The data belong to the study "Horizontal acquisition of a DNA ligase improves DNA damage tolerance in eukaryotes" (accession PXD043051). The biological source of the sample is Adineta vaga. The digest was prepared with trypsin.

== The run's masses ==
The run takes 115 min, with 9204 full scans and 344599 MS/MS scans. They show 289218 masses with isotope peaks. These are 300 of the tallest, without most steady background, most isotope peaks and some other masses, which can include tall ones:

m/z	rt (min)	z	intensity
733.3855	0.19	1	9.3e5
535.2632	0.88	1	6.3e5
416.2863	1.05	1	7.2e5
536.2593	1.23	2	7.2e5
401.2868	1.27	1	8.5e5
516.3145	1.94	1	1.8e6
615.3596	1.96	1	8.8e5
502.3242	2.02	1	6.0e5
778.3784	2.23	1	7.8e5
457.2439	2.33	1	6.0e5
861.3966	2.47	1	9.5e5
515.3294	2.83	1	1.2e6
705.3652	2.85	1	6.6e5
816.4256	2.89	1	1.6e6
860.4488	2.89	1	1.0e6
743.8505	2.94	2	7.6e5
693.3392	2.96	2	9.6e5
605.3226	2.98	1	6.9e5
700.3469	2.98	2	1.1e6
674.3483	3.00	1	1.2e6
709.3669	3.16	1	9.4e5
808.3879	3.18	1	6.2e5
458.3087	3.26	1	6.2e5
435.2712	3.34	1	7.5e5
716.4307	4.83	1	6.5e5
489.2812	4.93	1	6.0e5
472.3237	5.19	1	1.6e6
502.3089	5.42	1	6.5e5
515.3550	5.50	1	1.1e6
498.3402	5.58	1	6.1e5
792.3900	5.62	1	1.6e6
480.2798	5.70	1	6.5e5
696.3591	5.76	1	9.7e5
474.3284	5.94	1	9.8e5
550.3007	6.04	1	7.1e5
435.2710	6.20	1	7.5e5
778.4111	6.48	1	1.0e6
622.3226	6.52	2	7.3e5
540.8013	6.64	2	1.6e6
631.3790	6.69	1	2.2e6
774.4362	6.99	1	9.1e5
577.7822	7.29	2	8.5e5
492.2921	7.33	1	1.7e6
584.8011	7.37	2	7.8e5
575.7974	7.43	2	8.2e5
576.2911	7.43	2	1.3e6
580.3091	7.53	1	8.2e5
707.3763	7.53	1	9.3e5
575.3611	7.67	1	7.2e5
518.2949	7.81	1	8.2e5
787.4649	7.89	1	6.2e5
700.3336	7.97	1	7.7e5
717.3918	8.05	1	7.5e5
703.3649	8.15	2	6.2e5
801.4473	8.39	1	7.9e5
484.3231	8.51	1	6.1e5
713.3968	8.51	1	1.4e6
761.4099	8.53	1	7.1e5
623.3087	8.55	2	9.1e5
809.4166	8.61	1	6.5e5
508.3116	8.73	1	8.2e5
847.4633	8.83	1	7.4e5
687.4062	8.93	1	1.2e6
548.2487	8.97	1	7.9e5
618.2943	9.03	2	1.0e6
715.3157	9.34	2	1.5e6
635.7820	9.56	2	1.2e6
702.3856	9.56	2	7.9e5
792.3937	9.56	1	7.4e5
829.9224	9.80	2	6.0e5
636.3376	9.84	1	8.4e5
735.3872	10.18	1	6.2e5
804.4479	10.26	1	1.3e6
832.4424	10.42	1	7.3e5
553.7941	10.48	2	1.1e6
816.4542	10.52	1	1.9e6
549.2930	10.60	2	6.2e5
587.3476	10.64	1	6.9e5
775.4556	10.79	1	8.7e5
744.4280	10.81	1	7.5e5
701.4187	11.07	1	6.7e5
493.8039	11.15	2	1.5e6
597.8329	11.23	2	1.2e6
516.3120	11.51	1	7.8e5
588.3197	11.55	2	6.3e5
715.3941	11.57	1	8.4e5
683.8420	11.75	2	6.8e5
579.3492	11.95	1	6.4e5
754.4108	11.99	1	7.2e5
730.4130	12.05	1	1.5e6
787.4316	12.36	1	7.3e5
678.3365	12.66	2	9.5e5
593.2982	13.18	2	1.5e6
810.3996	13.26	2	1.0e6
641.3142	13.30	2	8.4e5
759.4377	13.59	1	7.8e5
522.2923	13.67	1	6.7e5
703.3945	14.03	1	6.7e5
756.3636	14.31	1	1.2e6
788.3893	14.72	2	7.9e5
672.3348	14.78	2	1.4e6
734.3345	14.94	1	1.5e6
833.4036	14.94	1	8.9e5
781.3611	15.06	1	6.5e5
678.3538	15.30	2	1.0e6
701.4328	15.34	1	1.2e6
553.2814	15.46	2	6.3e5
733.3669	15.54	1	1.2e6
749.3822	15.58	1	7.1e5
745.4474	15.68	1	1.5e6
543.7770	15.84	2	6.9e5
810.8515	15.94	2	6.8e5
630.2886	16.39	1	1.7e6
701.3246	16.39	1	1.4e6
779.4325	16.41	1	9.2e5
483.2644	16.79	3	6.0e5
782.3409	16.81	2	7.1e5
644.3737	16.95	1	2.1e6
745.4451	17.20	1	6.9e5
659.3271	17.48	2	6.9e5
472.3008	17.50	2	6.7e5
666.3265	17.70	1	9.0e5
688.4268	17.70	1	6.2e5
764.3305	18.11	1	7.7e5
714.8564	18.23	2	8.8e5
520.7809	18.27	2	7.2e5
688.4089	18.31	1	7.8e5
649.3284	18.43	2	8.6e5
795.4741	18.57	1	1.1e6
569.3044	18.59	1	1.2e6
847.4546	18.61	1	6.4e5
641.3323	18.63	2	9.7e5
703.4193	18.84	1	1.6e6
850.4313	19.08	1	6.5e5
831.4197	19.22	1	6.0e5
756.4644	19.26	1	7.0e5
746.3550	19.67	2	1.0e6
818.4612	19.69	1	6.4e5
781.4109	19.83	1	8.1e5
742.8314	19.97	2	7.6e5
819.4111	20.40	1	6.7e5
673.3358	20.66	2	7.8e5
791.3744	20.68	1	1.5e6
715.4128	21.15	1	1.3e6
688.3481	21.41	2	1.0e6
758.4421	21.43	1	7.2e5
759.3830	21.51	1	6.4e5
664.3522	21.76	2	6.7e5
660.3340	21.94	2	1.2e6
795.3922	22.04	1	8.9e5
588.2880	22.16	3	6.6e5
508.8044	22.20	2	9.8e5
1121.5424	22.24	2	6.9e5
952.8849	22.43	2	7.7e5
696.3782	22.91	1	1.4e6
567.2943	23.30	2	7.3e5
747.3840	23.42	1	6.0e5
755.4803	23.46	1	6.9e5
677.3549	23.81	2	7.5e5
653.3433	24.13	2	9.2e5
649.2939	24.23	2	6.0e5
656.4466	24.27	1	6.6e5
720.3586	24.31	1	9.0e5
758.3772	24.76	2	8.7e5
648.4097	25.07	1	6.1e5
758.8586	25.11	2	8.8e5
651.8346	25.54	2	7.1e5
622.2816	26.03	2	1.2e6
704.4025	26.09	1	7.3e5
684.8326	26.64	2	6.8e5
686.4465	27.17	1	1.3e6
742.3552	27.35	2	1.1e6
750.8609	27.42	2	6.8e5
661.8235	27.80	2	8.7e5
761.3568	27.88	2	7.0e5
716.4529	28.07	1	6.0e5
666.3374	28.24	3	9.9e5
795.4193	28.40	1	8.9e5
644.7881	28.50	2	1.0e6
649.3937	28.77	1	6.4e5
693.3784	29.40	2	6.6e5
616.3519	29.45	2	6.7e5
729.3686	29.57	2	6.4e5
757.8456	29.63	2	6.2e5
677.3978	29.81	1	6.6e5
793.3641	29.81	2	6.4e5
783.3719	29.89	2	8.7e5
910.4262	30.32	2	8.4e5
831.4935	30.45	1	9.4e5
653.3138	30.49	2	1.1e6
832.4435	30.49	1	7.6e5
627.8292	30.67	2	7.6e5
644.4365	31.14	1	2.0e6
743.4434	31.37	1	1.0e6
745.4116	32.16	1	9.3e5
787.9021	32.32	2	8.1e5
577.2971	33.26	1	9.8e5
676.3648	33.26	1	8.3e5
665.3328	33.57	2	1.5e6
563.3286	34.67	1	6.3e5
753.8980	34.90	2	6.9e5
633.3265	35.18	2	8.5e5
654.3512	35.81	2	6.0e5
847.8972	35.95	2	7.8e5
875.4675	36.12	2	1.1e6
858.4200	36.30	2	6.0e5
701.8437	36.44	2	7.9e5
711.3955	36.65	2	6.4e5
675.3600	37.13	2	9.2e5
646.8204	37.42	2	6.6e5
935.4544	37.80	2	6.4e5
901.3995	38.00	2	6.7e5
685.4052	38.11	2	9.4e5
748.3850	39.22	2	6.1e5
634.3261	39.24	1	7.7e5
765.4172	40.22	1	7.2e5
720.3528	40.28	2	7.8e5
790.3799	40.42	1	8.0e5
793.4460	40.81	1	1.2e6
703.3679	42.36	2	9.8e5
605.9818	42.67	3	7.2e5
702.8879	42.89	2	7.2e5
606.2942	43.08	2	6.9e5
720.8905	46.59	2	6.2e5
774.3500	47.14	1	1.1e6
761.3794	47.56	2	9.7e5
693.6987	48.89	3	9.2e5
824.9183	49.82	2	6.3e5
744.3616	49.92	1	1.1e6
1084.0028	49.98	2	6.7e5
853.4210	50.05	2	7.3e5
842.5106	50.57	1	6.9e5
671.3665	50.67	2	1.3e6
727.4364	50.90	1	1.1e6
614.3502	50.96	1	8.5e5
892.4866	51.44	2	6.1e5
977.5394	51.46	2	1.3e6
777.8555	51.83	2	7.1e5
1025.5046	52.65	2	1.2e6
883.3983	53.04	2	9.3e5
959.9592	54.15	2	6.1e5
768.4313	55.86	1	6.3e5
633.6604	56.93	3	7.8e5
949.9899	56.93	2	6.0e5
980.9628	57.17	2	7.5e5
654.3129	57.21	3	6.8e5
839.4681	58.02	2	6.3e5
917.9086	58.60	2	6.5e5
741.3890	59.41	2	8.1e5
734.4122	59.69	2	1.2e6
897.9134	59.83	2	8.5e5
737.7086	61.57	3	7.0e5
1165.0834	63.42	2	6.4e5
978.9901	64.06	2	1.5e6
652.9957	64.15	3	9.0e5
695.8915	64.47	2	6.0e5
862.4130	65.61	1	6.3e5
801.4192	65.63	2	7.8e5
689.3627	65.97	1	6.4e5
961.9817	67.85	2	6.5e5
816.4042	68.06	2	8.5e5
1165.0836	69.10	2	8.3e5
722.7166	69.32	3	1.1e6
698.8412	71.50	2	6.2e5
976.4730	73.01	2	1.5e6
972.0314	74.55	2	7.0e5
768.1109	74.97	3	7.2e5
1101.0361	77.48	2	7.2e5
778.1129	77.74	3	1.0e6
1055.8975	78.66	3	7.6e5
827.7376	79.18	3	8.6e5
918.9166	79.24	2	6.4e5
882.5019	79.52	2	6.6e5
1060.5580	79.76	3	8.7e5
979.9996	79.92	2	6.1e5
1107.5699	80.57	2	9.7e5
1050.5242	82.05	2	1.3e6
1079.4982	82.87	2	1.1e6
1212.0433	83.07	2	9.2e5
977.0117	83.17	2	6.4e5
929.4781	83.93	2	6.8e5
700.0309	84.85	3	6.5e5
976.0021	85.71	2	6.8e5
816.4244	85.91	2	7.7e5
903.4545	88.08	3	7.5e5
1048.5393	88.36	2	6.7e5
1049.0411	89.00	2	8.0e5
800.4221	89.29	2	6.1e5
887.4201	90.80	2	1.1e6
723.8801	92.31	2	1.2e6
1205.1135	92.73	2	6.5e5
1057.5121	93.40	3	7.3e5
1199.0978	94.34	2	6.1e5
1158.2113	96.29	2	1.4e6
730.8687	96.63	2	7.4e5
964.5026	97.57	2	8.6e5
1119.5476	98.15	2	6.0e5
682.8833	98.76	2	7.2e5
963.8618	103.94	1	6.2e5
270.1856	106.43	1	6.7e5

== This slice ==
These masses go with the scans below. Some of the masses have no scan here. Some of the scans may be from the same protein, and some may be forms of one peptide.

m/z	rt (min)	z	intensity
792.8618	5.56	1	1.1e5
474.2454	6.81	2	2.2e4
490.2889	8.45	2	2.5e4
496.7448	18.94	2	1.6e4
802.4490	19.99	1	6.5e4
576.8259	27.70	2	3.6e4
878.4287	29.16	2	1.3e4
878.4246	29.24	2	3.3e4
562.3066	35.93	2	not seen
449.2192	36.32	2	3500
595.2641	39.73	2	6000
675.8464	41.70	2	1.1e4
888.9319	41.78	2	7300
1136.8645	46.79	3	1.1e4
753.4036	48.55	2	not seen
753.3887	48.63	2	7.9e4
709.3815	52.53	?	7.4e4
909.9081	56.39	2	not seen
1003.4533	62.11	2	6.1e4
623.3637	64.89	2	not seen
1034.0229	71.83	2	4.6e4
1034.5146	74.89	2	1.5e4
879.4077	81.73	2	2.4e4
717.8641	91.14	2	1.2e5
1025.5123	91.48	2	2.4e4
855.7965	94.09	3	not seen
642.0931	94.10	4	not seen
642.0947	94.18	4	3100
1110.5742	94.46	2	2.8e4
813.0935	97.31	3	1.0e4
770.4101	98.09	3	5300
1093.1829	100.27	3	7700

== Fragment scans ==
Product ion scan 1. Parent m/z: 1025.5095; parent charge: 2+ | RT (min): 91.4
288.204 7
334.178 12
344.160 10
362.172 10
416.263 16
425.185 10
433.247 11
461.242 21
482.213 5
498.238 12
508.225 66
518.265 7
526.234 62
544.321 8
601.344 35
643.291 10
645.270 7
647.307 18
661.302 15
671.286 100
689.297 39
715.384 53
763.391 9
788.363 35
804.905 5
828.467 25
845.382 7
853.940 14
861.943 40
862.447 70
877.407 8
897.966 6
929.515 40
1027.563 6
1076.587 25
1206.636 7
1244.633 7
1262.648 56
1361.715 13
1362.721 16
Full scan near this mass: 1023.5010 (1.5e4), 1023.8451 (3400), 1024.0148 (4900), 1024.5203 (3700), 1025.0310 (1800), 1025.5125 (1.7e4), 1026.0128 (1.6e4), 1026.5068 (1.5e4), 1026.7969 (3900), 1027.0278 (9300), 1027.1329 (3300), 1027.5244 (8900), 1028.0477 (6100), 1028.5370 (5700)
Proposed peptides:
- C(pyrocam)LAPTYVGEFTLNGQQLR (70%)
- something else (30%)
Annotation: 288.204 y2, 344.160 int PTY-H2O, 362.172 int PTY, 416.263 y3, 425.185 b4, 461.242 int PTYV, 498.238 a5, 508.225 b5-H2O, 518.265 int PTYVG, 526.234 b5, 544.321 y4, 601.344 y5, 647.307 int PTYVGE, 661.302 a6, 671.286 b6-H2O, 689.297 b6, 715.384 y6, 788.363 b7, 804.905 y14-NH3++, 828.467 y7, 845.382 b8, 861.943 y15++, 862.447 y15++ M+1, 929.515 y8, 1076.587 y9, 1244.633 y11-H2O, 1262.648 y11, 1361.715 y12, 1362.721 y12 M+1

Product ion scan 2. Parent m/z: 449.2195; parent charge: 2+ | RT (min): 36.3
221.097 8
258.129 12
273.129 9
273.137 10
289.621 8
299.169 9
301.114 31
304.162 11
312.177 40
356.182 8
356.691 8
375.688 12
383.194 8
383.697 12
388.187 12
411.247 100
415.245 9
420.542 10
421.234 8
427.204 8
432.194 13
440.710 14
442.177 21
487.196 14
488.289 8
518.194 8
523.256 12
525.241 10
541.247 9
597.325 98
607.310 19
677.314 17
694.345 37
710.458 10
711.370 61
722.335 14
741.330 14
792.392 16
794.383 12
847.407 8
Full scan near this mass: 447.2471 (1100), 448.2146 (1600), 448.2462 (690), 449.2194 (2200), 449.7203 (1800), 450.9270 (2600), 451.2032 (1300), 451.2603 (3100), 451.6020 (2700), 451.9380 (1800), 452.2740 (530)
Proposed peptides:
- DANWVHR (90%)
Annotation: 299.169 y4++, 301.114 b3, 312.177 y2, 356.182 y5++, 383.194 y6-NH3++, 411.247 y3, 440.710 precursor-NH3++, 487.196 b4, 597.325 y4, 694.345 y5-NH3, 711.370 y5

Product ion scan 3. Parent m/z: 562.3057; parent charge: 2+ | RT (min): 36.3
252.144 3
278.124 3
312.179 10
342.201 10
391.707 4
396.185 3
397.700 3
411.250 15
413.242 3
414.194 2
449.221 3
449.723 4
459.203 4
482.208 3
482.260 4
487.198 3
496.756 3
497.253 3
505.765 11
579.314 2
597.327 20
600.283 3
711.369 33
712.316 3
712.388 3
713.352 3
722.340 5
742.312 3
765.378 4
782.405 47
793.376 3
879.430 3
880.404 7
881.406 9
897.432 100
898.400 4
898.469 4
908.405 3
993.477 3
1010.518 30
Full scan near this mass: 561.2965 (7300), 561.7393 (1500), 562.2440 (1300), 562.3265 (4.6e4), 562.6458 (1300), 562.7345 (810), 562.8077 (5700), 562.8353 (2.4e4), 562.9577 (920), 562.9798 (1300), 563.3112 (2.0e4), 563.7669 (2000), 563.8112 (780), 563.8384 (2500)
Relative to scan 2, this peptide measures about 226.17 Da heavier. Shared peaks include that scan's y2, y3, y4 and y5.
Proposed peptides:
- ILDANWVHR (99%)
Annotation: 312.179 y2, 342.201 b3, 391.707 y6++, 411.250 y3, 413.242 b4, 449.221 y7++, 487.198 int DANW, 496.756 y8-H2O++, 497.253 y8-NH3++, 505.765 y8++, 579.314 y4-H2O, 597.327 y4, 711.369 y5, 765.378 y6-NH3, 782.405 y6, 879.430 y7-H2O, 880.404 y7-NH3, 897.432 y7, 1010.518 y8

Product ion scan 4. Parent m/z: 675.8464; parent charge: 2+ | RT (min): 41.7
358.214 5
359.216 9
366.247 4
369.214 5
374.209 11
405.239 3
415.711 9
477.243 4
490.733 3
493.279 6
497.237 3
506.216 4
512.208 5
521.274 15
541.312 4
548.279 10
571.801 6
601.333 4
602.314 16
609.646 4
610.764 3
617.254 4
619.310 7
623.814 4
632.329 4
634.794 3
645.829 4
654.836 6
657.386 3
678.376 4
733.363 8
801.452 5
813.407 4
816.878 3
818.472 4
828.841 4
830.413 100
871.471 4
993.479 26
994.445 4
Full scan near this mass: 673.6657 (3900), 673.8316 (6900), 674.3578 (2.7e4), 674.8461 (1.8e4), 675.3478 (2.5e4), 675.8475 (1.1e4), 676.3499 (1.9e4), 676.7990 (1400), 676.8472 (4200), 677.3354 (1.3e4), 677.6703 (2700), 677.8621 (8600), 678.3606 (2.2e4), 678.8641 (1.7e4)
Proposed peptides:
- FPLYPNAASNTR (99%)
Annotation: 358.214 b3, 374.209 int PLY, 415.711 y8++, 477.243 y4, 493.279 a4, 497.237 y9++, 521.274 b4, 548.279 y5, 602.314 y11++, 619.310 y6, 733.363 y7, 830.413 y8, 993.479 y9

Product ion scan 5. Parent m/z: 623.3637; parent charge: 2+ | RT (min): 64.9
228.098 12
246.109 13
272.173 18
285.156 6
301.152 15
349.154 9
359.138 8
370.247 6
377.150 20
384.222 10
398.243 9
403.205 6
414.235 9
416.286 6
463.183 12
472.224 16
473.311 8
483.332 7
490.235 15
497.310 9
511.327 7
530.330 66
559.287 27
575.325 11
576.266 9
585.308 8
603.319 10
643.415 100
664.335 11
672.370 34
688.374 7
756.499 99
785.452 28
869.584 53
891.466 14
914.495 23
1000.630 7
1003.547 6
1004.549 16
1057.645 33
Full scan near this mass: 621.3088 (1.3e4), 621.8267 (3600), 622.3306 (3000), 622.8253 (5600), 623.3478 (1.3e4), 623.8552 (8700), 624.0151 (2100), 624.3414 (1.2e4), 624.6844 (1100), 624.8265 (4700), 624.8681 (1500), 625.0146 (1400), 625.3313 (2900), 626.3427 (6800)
Proposed peptides:
- STGMLILGGGIVK (99%)
Annotation: 228.098 b3-H2O, 246.109 b3, 285.156 int LGGG, 349.154 a4, 359.138 b4-H2O, 377.150 b4, 403.205 int TGML, 416.286 y4, 472.224 b5-H2O, 473.311 y5, 490.235 b5, 530.330 y6, 575.325 a6, 585.308 b6-H2O, 603.319 b6, 643.415 y7, 756.499 y8, 869.584 y9, 1000.630 y10, 1057.645 y11

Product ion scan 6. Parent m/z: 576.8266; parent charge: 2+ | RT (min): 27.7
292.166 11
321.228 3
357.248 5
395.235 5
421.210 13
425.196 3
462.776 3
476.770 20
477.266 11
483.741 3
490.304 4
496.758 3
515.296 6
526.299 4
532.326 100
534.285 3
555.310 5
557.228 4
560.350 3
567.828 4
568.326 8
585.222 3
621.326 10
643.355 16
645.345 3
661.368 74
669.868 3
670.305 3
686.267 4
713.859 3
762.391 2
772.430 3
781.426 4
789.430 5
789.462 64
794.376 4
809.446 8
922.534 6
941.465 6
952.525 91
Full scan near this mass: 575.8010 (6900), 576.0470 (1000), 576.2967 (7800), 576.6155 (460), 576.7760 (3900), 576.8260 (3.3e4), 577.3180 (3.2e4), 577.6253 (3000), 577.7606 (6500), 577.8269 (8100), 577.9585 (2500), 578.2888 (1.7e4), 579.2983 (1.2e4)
Proposed peptides:
- TVYKEPIFR (99%)
Annotation: 292.166 int YK, 395.235 y6++, 421.210 int YKE, 476.770 y7++, 515.296 y4-NH3, 526.299 y8++, 532.326 y4, 621.326 b5, 643.355 y5-H2O, 661.368 y5, 772.430 y6-NH3, 789.462 y6, 952.525 y7

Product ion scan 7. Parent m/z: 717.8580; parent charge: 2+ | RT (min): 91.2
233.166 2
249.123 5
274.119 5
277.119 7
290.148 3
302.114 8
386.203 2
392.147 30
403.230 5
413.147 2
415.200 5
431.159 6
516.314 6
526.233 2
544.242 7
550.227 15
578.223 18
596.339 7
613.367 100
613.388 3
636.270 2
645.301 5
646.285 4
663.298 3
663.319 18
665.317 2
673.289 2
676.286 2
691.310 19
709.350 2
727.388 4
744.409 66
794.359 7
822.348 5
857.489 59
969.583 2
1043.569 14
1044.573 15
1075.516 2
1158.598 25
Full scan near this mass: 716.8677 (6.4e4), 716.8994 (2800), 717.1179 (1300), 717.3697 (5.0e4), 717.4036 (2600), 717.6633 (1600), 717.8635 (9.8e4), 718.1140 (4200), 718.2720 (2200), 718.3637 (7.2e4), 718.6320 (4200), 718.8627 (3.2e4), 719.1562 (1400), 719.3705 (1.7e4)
Proposed peptides:
- FEDWLMPILDR (99%)
Annotation: 249.123 a2, 274.119 int DW-CO, 277.119 b2, 290.148 y2, 302.114 int DW, 386.203 y3-NH3, 392.147 b3, 403.230 y3, 413.147 int EDW-H2O, 415.200 int DWL, 431.159 int EDW, 516.314 y4, 544.242 int EDWL, 550.227 a4, 578.223 b4, 596.339 y5-NH3, 613.367 y5, 691.310 b5, 709.350 precursor-NH3++, 727.388 y6-NH3, 744.409 y6, 794.359 a6, 822.348 b6, 857.489 y7, 1043.569 y8, 1044.573 y8 M+1, 1158.598 y9

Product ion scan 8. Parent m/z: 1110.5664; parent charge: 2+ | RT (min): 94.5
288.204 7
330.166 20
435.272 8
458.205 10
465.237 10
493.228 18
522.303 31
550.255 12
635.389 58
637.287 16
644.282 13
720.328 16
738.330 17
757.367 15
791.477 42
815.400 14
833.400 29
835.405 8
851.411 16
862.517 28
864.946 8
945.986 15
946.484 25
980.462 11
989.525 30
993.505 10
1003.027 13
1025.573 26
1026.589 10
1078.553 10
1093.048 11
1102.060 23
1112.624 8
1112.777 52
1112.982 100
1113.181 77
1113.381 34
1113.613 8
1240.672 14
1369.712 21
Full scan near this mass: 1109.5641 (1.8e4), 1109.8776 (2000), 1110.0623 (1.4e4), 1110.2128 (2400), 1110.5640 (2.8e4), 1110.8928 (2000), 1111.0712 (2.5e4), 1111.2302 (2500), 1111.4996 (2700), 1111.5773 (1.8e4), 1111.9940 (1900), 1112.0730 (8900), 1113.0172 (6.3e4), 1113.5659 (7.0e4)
Proposed peptides:
- SELYGSTVEQTYAGVLSFLR (99%)
Annotation: 288.204 y2, 330.166 b3, 435.272 y3, 465.237 a4, 493.228 b4, 522.303 y4, 550.255 b5, 635.389 y5, 637.287 b6, 720.328 b7-H2O, 738.330 b7, 791.477 y7, 862.517 y8, 945.986 y17++, 946.484 y17++ M+1, 1025.573 y9, 1102.060 precursor-NH3++

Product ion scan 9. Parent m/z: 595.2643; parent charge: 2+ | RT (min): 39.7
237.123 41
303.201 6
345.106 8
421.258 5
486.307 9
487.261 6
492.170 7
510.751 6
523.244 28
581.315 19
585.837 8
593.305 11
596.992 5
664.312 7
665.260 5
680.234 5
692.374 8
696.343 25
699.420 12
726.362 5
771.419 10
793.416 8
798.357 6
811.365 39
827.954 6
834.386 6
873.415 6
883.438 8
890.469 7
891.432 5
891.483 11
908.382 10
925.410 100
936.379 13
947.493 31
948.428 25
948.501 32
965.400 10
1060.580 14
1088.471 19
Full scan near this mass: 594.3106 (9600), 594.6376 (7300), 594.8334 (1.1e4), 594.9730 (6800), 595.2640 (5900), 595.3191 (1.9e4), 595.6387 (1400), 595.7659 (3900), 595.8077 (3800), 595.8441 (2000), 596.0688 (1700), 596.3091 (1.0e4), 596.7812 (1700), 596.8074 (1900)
Proposed peptides:
- TYNDDFMGVK (99%)
Annotation: 237.123 a2, 303.201 y3, 345.106 int NDD, 492.170 int NDDF, 581.315 y5, 696.343 y6, 811.365 y7, 908.382 y8-NH3, 925.410 y8, 1088.471 y9
Looks chimeric with: KLGPTVGDVFR (2+, m/z 594.84): 421.258 y3, 593.305 y5, 692.374 y6, 793.416 y7, 890.469 y8, 947.493 y9, 1060.580 y10

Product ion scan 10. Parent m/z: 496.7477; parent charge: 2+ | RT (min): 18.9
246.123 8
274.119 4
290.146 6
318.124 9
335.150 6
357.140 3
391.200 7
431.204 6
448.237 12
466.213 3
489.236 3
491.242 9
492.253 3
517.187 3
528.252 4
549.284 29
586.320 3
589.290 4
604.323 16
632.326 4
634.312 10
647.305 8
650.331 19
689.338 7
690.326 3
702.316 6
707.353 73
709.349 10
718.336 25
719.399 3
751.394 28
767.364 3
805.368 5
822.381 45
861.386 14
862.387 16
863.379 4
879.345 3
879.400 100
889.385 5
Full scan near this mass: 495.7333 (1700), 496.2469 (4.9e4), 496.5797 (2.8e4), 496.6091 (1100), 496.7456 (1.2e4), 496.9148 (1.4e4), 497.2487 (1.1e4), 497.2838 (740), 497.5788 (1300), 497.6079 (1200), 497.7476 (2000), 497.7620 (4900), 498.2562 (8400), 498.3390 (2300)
Proposed peptides:
- LGDGTTLC(cam)R (99%)
Annotation: 318.124 y2-NH3, 335.150 y2, 431.204 y3-NH3, 448.237 y3, 549.284 y4, 632.326 y5-H2O, 650.331 y5, 689.338 y6-H2O, 690.326 y6-NH3, 707.353 y6, 822.381 y7, 861.386 y8-H2O, 879.400 y8

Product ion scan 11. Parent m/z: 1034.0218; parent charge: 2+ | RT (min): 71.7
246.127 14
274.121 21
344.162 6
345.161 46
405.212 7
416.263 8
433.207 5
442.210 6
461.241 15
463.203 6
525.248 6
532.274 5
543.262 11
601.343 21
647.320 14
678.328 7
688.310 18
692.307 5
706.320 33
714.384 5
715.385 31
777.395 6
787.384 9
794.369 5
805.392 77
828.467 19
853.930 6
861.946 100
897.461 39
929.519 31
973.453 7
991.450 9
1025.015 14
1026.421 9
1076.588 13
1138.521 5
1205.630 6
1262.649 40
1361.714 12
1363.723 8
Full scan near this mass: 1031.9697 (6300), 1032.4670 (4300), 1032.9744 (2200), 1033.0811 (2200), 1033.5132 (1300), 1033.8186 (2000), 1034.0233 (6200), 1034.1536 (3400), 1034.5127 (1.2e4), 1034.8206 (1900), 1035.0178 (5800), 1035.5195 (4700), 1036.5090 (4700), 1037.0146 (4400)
Proposed peptides:
- C(cam)LAPTYVGEFTLNGQQLR (99%)
Annotation: 246.127 a2, 274.121 b2, 345.161 b3, 416.263 y3, 433.207 int APTY, 442.210 b4, 461.241 int PTYV, 525.248 b5-H2O, 543.262 b5, 601.343 y5, 678.328 a6, 688.310 b6-H2O, 706.320 b6, 715.385 y6, 777.395 a7, 787.384 b7-H2O, 805.392 b7, 828.467 y7, 861.946 y15++, 897.461 y16++, 929.519 y8, 973.453 b9-H2O, 991.450 b9, 1025.015 precursor-H2O++, 1076.588 y9, 1138.521 b10, 1205.630 y10, 1262.649 y11, 1361.714 y12

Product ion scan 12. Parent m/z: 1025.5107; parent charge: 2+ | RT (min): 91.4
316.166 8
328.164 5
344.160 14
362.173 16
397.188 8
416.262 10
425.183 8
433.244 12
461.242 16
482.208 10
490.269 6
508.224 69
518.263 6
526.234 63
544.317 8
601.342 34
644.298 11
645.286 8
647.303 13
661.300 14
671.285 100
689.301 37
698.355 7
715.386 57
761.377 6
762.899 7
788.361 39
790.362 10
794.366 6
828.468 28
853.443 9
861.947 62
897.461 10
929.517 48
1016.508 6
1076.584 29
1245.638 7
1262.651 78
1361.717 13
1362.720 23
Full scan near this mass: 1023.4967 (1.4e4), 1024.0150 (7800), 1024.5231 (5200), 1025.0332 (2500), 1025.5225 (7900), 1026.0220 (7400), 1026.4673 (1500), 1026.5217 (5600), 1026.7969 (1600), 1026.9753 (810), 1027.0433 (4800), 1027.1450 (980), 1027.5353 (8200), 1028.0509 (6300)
Compared with scan 11, the neutral mass is about 17.02 Da lighter. Shared peaks include that scan's y6, y7, y8, y9, y11, y12, y15++ and y16++. Moved by the same mass: scan 11's b4 to 425.183, b5 to 526.234, b6 to 689.301, b7 to 788.361.
Proposed peptides:
- C(pyrocam)LAPTYVGEFTLNGQQLR (75%)
- something else (25%)
Annotation: 344.160 int PTY-H2O, 362.173 int PTY, 397.188 a4, 416.262 y3, 425.183 b4, 461.242 int PTYV, 508.224 b5-H2O, 518.263 int PTYVG, 526.234 b5, 544.317 y4, 601.342 y5, 647.303 int PTYVGE, 661.300 a6, 671.285 b6-H2O, 689.301 b6, 698.355 y6-NH3, 715.386 y6, 762.899 y13++, 788.361 b7, 828.468 y7, 861.947 y15++, 897.461 y16++, 929.517 y8, 1016.508 precursor-H2O++, 1076.584 y9, 1262.651 y11, 1361.717 y12

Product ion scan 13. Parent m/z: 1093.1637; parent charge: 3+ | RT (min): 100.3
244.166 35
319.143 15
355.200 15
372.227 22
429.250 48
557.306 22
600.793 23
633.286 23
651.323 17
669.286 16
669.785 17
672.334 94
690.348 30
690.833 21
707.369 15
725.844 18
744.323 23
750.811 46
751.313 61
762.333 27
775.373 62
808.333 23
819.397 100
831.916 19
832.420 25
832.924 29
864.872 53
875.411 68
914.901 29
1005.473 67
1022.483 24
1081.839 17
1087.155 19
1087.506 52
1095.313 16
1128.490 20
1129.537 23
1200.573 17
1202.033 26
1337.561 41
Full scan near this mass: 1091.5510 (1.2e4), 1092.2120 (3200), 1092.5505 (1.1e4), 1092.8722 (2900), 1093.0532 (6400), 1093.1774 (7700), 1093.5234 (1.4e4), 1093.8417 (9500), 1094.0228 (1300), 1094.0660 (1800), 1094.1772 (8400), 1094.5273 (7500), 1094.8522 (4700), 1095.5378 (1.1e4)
Proposed peptides: unidentified

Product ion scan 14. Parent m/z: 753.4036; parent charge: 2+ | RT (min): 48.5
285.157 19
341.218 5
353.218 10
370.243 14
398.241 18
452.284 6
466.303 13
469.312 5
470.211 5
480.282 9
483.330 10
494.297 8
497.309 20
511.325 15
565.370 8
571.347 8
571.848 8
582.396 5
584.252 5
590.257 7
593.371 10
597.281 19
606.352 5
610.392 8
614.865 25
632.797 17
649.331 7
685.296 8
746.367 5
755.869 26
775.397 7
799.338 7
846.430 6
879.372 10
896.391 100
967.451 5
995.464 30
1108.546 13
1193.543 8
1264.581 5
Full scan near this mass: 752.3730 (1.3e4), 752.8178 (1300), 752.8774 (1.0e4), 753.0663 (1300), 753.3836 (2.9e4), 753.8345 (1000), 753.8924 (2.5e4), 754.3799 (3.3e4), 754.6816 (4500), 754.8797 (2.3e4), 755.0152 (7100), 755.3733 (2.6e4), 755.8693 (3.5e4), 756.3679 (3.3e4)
Proposed peptides:
- IGNLLVPNTNYC(cam)K (90%)
Annotation: 285.157 b3, 341.218 int NLL, 370.243 a4, 398.241 b4, 470.211 y3, 483.330 a5, 494.297 b5-NH3, 511.325 b5, 582.396 a6, 584.252 y4, 590.257 int PNTNY, 593.371 b6-NH3, 610.392 b6, 685.296 y5, 799.338 y6, 879.372 y7-NH3, 896.391 y7, 995.464 y8, 1108.546 y9

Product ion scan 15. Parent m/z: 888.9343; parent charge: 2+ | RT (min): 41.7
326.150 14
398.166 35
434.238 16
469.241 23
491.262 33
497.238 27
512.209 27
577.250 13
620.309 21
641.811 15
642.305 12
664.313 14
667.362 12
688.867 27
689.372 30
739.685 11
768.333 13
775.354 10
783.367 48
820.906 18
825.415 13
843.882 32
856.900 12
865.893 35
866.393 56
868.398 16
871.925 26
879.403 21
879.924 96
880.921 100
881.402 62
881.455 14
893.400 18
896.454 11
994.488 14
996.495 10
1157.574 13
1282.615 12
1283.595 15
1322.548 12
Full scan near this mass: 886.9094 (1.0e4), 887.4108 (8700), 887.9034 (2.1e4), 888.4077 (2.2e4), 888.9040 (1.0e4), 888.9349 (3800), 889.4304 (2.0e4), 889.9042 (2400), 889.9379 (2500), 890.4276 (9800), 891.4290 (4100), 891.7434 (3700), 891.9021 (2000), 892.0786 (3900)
Proposed peptides:
- HTSADQQLIYEGTWK (99%)
Annotation: 326.150 b3, 434.238 y3, 491.262 y4, 512.209 b5, 620.309 y5, 768.333 b7, 783.367 y6, 879.924 precursor-H2O++, 881.402 b8, 896.454 y7, 994.488 b9, 1157.574 b10

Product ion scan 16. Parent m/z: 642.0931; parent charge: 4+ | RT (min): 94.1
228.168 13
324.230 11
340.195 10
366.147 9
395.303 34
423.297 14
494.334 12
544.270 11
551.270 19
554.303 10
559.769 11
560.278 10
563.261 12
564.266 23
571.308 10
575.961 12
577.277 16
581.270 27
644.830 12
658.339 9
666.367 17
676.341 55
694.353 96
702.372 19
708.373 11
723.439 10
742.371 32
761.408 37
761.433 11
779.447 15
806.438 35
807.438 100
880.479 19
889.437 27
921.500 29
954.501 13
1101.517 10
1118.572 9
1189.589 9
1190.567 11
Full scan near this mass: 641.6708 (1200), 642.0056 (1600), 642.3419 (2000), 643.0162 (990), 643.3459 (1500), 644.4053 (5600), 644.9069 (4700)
Proposed peptides:
- VHGDATLIFPLLVAQTFAQHMQK (90%)
Annotation: 324.230 int PLL, 423.297 int PLLV, 494.334 int PLLVA, 559.769 y9++, 563.261 b6-H2O, 581.270 b6, 644.830 y11++, 676.341 b7-H2O, 694.353 b7, 742.371 y6, 779.447 b15-H2O++, 806.438 y14++, 807.438 b8, 889.437 y7, 954.501 b9, 1101.517 y9-NH3, 1189.589 y10

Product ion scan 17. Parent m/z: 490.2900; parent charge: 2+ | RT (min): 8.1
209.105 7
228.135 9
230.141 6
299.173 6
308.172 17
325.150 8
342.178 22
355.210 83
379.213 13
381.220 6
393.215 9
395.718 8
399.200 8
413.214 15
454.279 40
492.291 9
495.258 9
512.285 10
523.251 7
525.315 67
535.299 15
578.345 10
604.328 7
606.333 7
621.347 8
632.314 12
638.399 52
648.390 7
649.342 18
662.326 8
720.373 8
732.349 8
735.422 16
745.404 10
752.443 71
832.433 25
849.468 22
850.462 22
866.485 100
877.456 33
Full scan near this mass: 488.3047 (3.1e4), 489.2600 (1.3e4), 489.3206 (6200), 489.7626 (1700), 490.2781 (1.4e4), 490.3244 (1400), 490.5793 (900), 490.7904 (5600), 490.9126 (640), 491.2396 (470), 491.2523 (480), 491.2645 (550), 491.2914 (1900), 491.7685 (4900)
Proposed peptides:
- INNLAVHAK (99%)
Annotation: 209.105 int HA, 228.135 b2, 299.173 int NLA, 308.172 int AVH, 325.150 b3-NH3, 342.178 b3, 355.210 y3, 413.214 int NNLA, 454.279 y4, 525.315 y5, 638.399 y6, 735.422 y7-NH3, 745.404 b7-NH3, 752.443 y7, 866.485 y8

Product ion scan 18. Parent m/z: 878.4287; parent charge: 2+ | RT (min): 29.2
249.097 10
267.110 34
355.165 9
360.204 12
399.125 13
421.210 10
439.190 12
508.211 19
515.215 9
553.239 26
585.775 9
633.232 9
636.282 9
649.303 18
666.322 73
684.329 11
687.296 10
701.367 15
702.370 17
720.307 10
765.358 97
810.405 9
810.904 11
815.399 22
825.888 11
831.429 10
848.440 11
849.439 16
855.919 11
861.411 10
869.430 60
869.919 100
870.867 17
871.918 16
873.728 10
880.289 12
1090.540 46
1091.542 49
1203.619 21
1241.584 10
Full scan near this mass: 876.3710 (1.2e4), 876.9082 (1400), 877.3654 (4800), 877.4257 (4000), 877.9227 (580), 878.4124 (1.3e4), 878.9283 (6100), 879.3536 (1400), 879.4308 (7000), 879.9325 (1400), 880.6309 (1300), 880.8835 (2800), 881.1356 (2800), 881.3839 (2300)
Proposed peptides:
- HETANINQFNAGVANR (75%)
- something else (25%)
Annotation: 249.097 b2-H2O, 267.110 b2, 360.204 y3, 439.190 b4, 553.239 b5, 649.303 b12++, 666.322 b6, 701.367 y7, 848.440 y8, 869.430 precursor-H2O++, 869.919 precursor-NH3++, 1090.540 y10, 1091.542 y10 M+1, 1203.619 y11

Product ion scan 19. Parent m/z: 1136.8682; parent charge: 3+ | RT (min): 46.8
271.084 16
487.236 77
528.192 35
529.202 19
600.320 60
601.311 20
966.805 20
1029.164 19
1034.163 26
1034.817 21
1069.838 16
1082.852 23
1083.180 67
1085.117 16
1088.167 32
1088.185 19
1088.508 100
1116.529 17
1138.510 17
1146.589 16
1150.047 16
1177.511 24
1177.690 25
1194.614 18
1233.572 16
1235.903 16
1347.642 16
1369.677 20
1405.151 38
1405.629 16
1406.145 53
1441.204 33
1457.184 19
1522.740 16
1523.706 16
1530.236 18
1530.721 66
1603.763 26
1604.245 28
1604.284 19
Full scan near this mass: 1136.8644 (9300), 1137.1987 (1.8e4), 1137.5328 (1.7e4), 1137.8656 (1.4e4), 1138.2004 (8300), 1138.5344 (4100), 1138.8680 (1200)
Proposed peptides: unidentified

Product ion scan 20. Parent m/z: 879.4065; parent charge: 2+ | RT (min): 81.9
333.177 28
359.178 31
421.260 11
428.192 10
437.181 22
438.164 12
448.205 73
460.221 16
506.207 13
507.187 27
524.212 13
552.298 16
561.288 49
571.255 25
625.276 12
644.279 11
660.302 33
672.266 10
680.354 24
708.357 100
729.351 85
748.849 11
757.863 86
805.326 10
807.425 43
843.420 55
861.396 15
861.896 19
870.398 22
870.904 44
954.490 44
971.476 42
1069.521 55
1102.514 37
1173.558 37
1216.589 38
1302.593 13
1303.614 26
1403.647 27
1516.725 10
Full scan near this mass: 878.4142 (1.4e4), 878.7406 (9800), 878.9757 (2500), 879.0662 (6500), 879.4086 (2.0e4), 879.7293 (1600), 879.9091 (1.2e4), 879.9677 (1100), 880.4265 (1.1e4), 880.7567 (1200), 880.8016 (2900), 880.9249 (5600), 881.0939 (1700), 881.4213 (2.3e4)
Proposed peptides:
- ENGPGSFDFVFIDADK (99%)
Annotation: 333.177 y3, 437.181 b5-H2O, 438.164 b5-NH3, 448.205 y4, 524.212 b6-H2O, 561.288 y5, 672.266 b7-NH3, 708.357 y6, 729.351 y13++, 748.849 y14-H2O++, 757.863 y14++, 807.425 y7, 870.398 precursor-H2O++, 870.904 precursor-H2O++ M+1, 954.490 y8, 1069.521 y9, 1216.589 y10, 1303.614 y11

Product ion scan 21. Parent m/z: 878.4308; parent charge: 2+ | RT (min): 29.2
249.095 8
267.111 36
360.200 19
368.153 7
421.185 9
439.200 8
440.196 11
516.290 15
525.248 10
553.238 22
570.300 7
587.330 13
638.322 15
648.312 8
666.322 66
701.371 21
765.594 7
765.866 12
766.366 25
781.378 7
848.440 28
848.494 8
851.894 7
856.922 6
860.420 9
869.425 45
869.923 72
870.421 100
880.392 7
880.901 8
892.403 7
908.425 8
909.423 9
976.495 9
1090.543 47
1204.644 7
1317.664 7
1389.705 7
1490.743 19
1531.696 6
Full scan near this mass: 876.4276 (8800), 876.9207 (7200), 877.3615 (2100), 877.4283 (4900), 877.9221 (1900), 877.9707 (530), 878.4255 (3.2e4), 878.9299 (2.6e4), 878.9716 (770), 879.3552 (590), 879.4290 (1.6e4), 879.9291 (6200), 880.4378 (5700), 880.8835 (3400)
Proposed peptides:
- HETANINQFNAGVANR (75%)
- something else (25%)
Annotation: 267.111 b2, 360.200 y3, 368.153 b3, 421.185 b4-H2O, 516.290 y5, 553.238 b5, 570.300 y6-NH3, 587.330 y6, 648.312 b6-H2O, 666.322 b6, 701.371 y7, 848.440 y8, 869.425 precursor-H2O++, 869.923 precursor-NH3++, 870.421 precursor-NH3++ M+1, 908.425 b8, 909.423 b8 M+1, 976.495 y9, 1090.543 y10, 1317.664 y12

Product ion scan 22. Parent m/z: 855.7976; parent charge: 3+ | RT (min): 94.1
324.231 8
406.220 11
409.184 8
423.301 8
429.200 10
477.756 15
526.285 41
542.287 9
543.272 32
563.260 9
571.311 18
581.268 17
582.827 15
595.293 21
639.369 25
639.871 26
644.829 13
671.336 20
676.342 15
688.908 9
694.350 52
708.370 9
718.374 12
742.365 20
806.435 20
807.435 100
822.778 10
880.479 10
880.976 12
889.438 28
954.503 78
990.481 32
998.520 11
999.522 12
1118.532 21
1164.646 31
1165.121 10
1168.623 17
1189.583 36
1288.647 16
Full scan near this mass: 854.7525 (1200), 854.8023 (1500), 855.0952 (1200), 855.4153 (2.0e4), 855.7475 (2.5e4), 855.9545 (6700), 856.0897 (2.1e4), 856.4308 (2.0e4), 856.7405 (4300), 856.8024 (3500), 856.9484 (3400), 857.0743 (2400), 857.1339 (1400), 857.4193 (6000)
Same neutral mass as scan 16, at another charge and at about the same time. Recurring here: scan 16's b7, b8, b9, y6, y7, y10, y11++ and y14++.
Proposed peptides:
- VHGDATLIFPLLVAQTFAQHMQK (99%)
Annotation: 324.231 int PLL, 406.220 y3, 409.184 b4, 477.756 b9++, 526.285 b10++, 543.272 y4, 563.260 b6-H2O, 581.268 b6, 582.827 b11++, 595.293 y10++, 639.369 b12++, 639.871 b12++ M+1, 644.829 y11++, 671.336 y5, 676.342 b7-H2O, 688.908 b13++, 694.350 b7, 742.365 y6, 806.435 y14++, 807.435 b8, 889.438 y7, 954.503 b9, 990.481 y8, 1118.532 y9, 1164.646 b11, 1165.121 y21++, 1189.583 y10, 1288.647 y11

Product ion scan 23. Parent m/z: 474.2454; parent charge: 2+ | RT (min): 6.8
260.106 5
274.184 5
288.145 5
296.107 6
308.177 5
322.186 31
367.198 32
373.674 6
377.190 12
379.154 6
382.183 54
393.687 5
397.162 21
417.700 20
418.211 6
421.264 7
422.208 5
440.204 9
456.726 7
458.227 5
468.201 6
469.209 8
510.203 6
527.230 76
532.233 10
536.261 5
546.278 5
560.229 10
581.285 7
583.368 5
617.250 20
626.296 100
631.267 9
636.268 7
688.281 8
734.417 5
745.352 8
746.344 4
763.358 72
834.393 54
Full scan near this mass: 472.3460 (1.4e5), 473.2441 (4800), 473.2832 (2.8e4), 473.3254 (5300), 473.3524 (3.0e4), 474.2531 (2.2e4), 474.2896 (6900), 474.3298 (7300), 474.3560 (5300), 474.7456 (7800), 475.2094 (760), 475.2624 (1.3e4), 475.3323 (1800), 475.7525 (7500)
Proposed peptides:
- IAHVC(cam)YGK (99%)
Annotation: 260.106 int VC(cam), 322.186 b3, 367.198 y3, 373.674 y6-NH3++, 382.183 y6++, 417.700 y7++, 468.201 int AHVC(cam), 510.203 y4-NH3, 527.230 y4, 560.229 int HVC(cam)Y, 581.285 b5, 626.296 y5, 763.358 y6, 834.393 y7

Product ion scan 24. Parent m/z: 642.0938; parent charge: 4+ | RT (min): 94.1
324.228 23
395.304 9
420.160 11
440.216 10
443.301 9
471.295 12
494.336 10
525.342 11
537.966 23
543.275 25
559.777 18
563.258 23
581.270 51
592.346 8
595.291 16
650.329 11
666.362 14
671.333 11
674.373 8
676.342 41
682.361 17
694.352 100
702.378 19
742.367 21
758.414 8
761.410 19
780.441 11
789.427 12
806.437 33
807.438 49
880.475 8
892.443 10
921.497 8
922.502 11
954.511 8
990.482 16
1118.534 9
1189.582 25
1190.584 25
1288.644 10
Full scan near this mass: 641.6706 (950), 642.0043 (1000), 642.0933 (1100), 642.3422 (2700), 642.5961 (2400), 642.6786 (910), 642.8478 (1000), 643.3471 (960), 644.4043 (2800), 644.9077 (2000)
The same precursor as scan 16 and at about the same time. Recurring here: scan 16's b6, b7, b8, b9, y6, y9++, y10 and y14++.
Proposed peptides:
- VHGDATLIFPLLVAQTFAQHMQK (99%)
Annotation: 324.228 int PLL, 471.295 int LIFP, 494.336 int PLLVA, 537.966 y14+++, 543.275 y4, 559.777 y9++, 563.258 b6-H2O, 581.270 b6, 595.291 y10++, 666.362 a7, 671.333 y5, 676.342 b7-H2O, 694.352 b7, 742.367 y6, 789.427 b8-H2O, 806.437 y14++, 807.438 b8, 954.511 b9, 990.482 y8, 1118.534 y9, 1189.582 y10, 1190.584 y10 M+1, 1288.644 y11

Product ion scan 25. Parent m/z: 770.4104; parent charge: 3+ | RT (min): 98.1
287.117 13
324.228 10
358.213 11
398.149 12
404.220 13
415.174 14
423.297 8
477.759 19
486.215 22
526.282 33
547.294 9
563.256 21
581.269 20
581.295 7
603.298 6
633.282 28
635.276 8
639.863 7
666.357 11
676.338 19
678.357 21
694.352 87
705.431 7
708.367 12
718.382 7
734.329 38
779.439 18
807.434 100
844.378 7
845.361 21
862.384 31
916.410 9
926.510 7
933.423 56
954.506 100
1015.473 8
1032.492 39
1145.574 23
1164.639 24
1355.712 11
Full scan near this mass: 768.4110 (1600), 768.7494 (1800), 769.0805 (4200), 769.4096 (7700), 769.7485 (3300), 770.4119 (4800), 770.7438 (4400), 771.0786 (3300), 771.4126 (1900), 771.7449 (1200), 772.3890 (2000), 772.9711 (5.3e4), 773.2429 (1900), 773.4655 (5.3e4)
Relative to scan 16, this peptide measures about 256.13 Da lighter. Recurring here: that scan's b6, b7, b8 and b9. Shifted by that mass, divided by the ion's charge: scan 16's y14++ to 678.357 (y12++ here).
Proposed peptides:
- VHGDATLIFPLLVAQTFAQHM (99%)
Annotation: 287.117 y2, 324.228 int PLL, 358.213 int IFP, 398.149 y3-NH3, 404.220 b8++, 415.174 y3, 423.297 int PLLV, 477.759 b9++, 486.215 y4, 526.282 b10++, 563.256 b6-H2O, 581.269 b6, 633.282 y5, 666.357 a7, 676.338 b7-H2O, 678.357 y12++, 694.352 b7, 734.329 y6, 779.439 b15-H2O++, 807.434 b8, 844.378 y7-H2O, 845.361 y7-NH3, 862.384 y7, 926.510 a9, 933.423 y8, 954.506 b9, 1015.473 y9-NH3, 1032.492 y9, 1145.574 y10, 1164.639 b11, 1355.712 y12

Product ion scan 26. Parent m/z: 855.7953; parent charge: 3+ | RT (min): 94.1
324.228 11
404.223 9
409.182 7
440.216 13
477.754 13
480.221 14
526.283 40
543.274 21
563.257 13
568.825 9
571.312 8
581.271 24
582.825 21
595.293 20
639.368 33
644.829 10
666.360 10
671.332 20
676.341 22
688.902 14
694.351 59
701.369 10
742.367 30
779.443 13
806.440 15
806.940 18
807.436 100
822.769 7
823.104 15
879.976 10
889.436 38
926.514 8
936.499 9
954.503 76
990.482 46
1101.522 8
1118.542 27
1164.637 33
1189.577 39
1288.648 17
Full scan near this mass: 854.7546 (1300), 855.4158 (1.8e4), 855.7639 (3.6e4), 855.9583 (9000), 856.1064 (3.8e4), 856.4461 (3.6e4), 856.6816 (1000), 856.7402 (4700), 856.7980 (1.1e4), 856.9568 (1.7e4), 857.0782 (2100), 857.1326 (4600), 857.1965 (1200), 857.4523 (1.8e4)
The same precursor as scan 22 and at about the same time. Recurring here: scan 22's y7, y8, y9, y10, y10++, y11, y11++ and y14++.
Proposed peptides:
- VHGDATLIFPLLVAQTFAQHMQK (99%)
Annotation: 324.228 int PLL, 404.223 b8++, 409.182 b4, 477.754 b9++, 480.221 b5, 526.283 b10++, 543.274 y4, 563.257 b6-H2O, 581.271 b6, 582.825 b11++, 595.293 y10++, 639.368 b12++, 644.829 y11++, 666.360 a7, 671.332 y5, 676.341 b7-H2O, 688.902 b13++, 694.351 b7, 701.369 y12++, 742.367 y6, 779.443 b15-H2O++, 806.440 y14++, 806.940 y14++ M+1, 807.436 b8, 822.769 y22+++, 823.104 y22+++ M+1, 879.976 y15++, 889.436 y7, 926.514 a9, 954.503 b9, 990.482 y8, 1101.522 y9-NH3, 1118.542 y9, 1164.637 b11, 1189.577 y10, 1288.648 y11

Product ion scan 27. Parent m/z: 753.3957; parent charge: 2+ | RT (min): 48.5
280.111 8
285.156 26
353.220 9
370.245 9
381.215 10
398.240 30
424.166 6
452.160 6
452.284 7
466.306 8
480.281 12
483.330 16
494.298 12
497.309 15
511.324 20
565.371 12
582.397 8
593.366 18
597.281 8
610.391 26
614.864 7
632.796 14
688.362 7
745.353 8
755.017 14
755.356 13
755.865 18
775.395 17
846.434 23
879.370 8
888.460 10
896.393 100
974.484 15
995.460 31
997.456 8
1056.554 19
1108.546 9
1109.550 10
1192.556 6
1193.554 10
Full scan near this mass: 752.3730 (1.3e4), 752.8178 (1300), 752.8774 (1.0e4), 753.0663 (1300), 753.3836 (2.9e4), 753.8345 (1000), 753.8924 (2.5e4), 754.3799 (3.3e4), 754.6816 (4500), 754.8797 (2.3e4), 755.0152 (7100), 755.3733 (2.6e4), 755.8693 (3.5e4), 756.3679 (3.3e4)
The same precursor as scan 14 and at about the same time. The peaks in common include that scan's b3, b4, b5, b6, y7, y8 and y9.
Proposed peptides:
- IGNLLVPNTNYC(cam)K (90%)
Annotation: 285.156 b3, 370.245 a4, 381.215 b4-NH3, 398.240 b4, 483.330 a5, 494.298 b5-NH3, 511.324 b5, 582.397 a6, 593.366 b6-NH3, 610.391 b6, 879.370 y7-NH3, 896.393 y7, 995.460 y8, 1108.546 y9, 1109.550 y9 M+1
Looks chimeric with: ALESMQASLEAEAR (2+, m/z 753.37): 688.362 y6, 775.395 y7, 846.434 y8, 974.484 y9, 1192.556 y11

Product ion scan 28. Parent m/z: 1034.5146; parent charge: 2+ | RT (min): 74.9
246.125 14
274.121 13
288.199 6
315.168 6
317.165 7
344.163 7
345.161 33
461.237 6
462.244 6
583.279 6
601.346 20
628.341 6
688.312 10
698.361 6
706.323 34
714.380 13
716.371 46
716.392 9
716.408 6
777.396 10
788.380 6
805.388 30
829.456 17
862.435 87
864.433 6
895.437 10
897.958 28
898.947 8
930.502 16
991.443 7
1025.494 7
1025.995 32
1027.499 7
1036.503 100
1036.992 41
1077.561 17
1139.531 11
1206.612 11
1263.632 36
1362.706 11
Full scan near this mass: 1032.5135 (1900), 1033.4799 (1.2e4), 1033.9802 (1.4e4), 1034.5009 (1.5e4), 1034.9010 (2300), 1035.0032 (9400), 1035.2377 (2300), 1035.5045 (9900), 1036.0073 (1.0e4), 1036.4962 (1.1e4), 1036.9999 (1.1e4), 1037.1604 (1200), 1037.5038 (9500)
Relative to scan 11, the neutral mass is about 0.99 Da heavier. The peaks in common include that scan's b2, b3, b6, b7, b9 and y5. Moved by the same mass: that scan's y6 to 716.371, y7 to 829.456, y8 to 930.502, y9 to 1077.561, y10 to 1206.612.
Proposed peptides:
- C(cam)LAPTYVGEFTLN(deam)GQQLR (98%)
Annotation: 246.125 a2, 274.121 b2, 288.199 y2, 317.165 a3, 345.161 b3, 461.237 int PTYV, 601.346 y5, 688.312 b6-H2O, 706.323 b6, 716.371 y6, 777.396 a7, 805.388 b7, 829.456 y7, 862.435 y15++, 897.958 y16++, 930.502 y8, 991.443 b9, 1025.494 precursor-H2O++, 1025.995 precursor-NH3++, 1077.561 y9, 1206.612 y10, 1263.632 y11, 1362.706 y12

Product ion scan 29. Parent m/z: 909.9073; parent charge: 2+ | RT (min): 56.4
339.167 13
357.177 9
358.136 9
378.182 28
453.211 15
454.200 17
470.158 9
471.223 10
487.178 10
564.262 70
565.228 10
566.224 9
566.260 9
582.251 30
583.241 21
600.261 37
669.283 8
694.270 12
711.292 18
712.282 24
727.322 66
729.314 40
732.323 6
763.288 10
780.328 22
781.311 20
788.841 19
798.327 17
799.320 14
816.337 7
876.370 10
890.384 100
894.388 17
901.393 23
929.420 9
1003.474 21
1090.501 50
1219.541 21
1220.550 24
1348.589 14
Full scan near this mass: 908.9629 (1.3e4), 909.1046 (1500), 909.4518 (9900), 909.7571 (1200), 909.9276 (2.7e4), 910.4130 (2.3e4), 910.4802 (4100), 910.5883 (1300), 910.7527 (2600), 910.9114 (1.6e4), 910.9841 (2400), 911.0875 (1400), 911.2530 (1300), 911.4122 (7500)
Proposed peptides:
- EINNEESIYYWC(cam)AK (99%)
Annotation: 339.167 b3-H2O, 357.177 b3, 358.136 int NNE, 378.182 y3, 453.211 b4-H2O, 471.223 b4, 487.178 int NNEE, 564.262 y4, 582.251 b5-H2O, 583.241 b5-NH3, 600.261 b5, 711.292 b6-H2O, 712.282 b6-NH3, 727.322 y5, 780.328 y12-NH3++, 788.841 y12++, 798.327 b7-H2O, 816.337 b7, 890.384 y6, 901.393 precursor-NH3++, 929.420 b8, 1003.474 y7, 1090.501 y8, 1219.541 y9, 1220.550 y9 M+1, 1348.589 y10

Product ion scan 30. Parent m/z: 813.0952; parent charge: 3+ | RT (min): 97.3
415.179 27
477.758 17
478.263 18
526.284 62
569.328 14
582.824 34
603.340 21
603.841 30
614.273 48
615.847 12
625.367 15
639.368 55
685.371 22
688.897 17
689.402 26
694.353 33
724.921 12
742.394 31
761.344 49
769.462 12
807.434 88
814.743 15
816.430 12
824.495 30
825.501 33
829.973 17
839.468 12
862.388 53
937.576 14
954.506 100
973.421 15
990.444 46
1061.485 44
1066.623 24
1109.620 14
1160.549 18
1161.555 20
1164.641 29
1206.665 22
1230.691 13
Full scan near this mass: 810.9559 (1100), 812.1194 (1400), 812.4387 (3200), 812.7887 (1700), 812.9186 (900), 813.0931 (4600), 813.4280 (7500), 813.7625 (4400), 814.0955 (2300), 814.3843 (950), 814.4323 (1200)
Against scan 25, this peptide measures about 128.05 Da heavier. Shared peaks include scan 25's b7, b8, b9, b9++, b10++ and b11. Moved by the same mass: scan 25's y2 to 415.179 (y3 here), y4 to 614.273 (y5 here), y5 to 761.344 (y6 here), y6 to 862.388 (y7 here), y7 to 990.444 (y8 here).
Proposed peptides:
- VHGDATLIFPLLVAQTFAQHMQ (99%)
Annotation: 415.179 y3, 477.758 b9++, 478.263 b9++ M+1, 526.284 b10++, 582.824 b11++, 614.273 y5, 639.368 b12++, 688.897 b13++, 689.402 b13++ M+1, 694.353 b7, 742.394 y13++, 761.344 y6, 807.434 b8, 829.973 b16-H2O++, 862.388 y7, 954.506 b9, 973.421 y8-NH3, 990.444 y8, 1061.485 y9, 1160.549 y10, 1161.555 y10 M+1, 1164.641 b11

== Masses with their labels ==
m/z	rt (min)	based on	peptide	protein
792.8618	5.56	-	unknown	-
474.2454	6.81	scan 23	IAHVC(cam)YGK	Sulfhydryl oxidase (A0A815VZR7)
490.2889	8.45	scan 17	INNLAVHAK	deoxyhypusine synthase (A0A815CL12)
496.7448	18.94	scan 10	LGDGTTLC(cam)R	Uncharacterized protein (A0A815KSW5)
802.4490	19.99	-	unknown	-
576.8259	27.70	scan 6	TVYKEPIFR	Sulfhydryl oxidase (A0A815VZR7)
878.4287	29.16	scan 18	HETANINQFNAGVANR (uncertain)	-
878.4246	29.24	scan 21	HETANINQFNAGVANR (uncertain)	-
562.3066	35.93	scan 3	ILDANWVHR	Agmatinase (A0A813UNF1)
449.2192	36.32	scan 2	DANWVHR	Agmatinase (A0A813UNF1)
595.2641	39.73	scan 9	TYNDDFMGVK	Agmatinase (A0A813UNF1)
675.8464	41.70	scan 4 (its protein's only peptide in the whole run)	FPLYPNAASNTR	Lipase domain-containing protein (A0A813V3V2) (rests on one peptide)
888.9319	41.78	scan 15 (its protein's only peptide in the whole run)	HTSADQQLIYEGTWK	Uncharacterized protein (A0A814BMV9) (rests on one peptide)
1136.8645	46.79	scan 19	unknown	-
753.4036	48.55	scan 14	IGNLLVPNTNYC(cam)K	deoxyhypusine synthase (A0A815CL12)
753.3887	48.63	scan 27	IGNLLVPNTNYC(cam)K	deoxyhypusine synthase (A0A815CL12)
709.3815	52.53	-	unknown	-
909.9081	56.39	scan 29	EINNEESIYYWC(cam)AK	deoxyhypusine synthase (A0A815CL12)
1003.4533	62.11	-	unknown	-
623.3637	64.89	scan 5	STGMLILGGGIVK	deoxyhypusine synthase (A0A815CL12)
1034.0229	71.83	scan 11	C(cam)LAPTYVGEFTLNGQQLR	deoxyhypusine synthase (A0A815CL12)
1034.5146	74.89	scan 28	C(cam)LAPTYVGEFTLN(deam)GQQLR	deoxyhypusine synthase (A0A815CL12)
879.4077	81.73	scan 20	ENGPGSFDFVFIDADK	Uncharacterized protein (A0A815KSW5)
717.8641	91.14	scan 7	FEDWLMPILDR	deoxyhypusine synthase (A0A815CL12)
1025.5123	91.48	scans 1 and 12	C(pyrocam)LAPTYVGEFTLNGQQLR (uncertain)	deoxyhypusine synthase (A0A815CL12), if the peptide is right
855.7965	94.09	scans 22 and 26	VHGDATLIFPLLVAQTFAQHMQK	deoxyhypusine synthase (A0A815CL12)
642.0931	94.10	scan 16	VHGDATLIFPLLVAQTFAQHMQK	deoxyhypusine synthase (A0A815CL12)
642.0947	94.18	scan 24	VHGDATLIFPLLVAQTFAQHMQK	deoxyhypusine synthase (A0A815CL12)
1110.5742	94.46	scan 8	SELYGSTVEQTYAGVLSFLR	a variant or close relative of Agmatinase (A0A813UNF1)
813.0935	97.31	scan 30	VHGDATLIFPLLVAQTFAQHMQ	deoxyhypusine synthase (A0A815CL12)
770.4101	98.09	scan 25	VHGDATLIFPLLVAQTFAQHM	deoxyhypusine synthase (A0A815CL12)
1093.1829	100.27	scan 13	unknown	-

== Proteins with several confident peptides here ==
- Scans 2, 3, 8 and 9: 4 peptides of Agmatinase (EDS130_LOCUS6368, A0A813UNF1, Adineta ricciae) or of its close relatives.
- Scans 5, 7, 11, 14, 16, 17, 22, 24, 25, 26, 27, 28, 29 and 30: 9 peptides of deoxyhypusine synthase (EDS130_LOCUS29773, A0A815CL12, Adineta ricciae). These scans cover residues 123-140, 147-170, 193-206, 246-267 and 319-341 of its 346 residues. Scans 1 and 12 may belong here too.
- Scans 6 and 23: 2 peptides of Sulfhydryl oxidase (EDS130_LOCUS31729, A0A815VZR7, Adineta ricciae). These scans cover residues 158-165 and 213-221 of its 798 residues.
- Scans 10 and 20: 2 peptides of Uncharacterized protein (EDS130_LOCUS35933, A0A815KSW5, Adineta ricciae). These scans cover residues 138-153 and 217-225 of its 227 residues.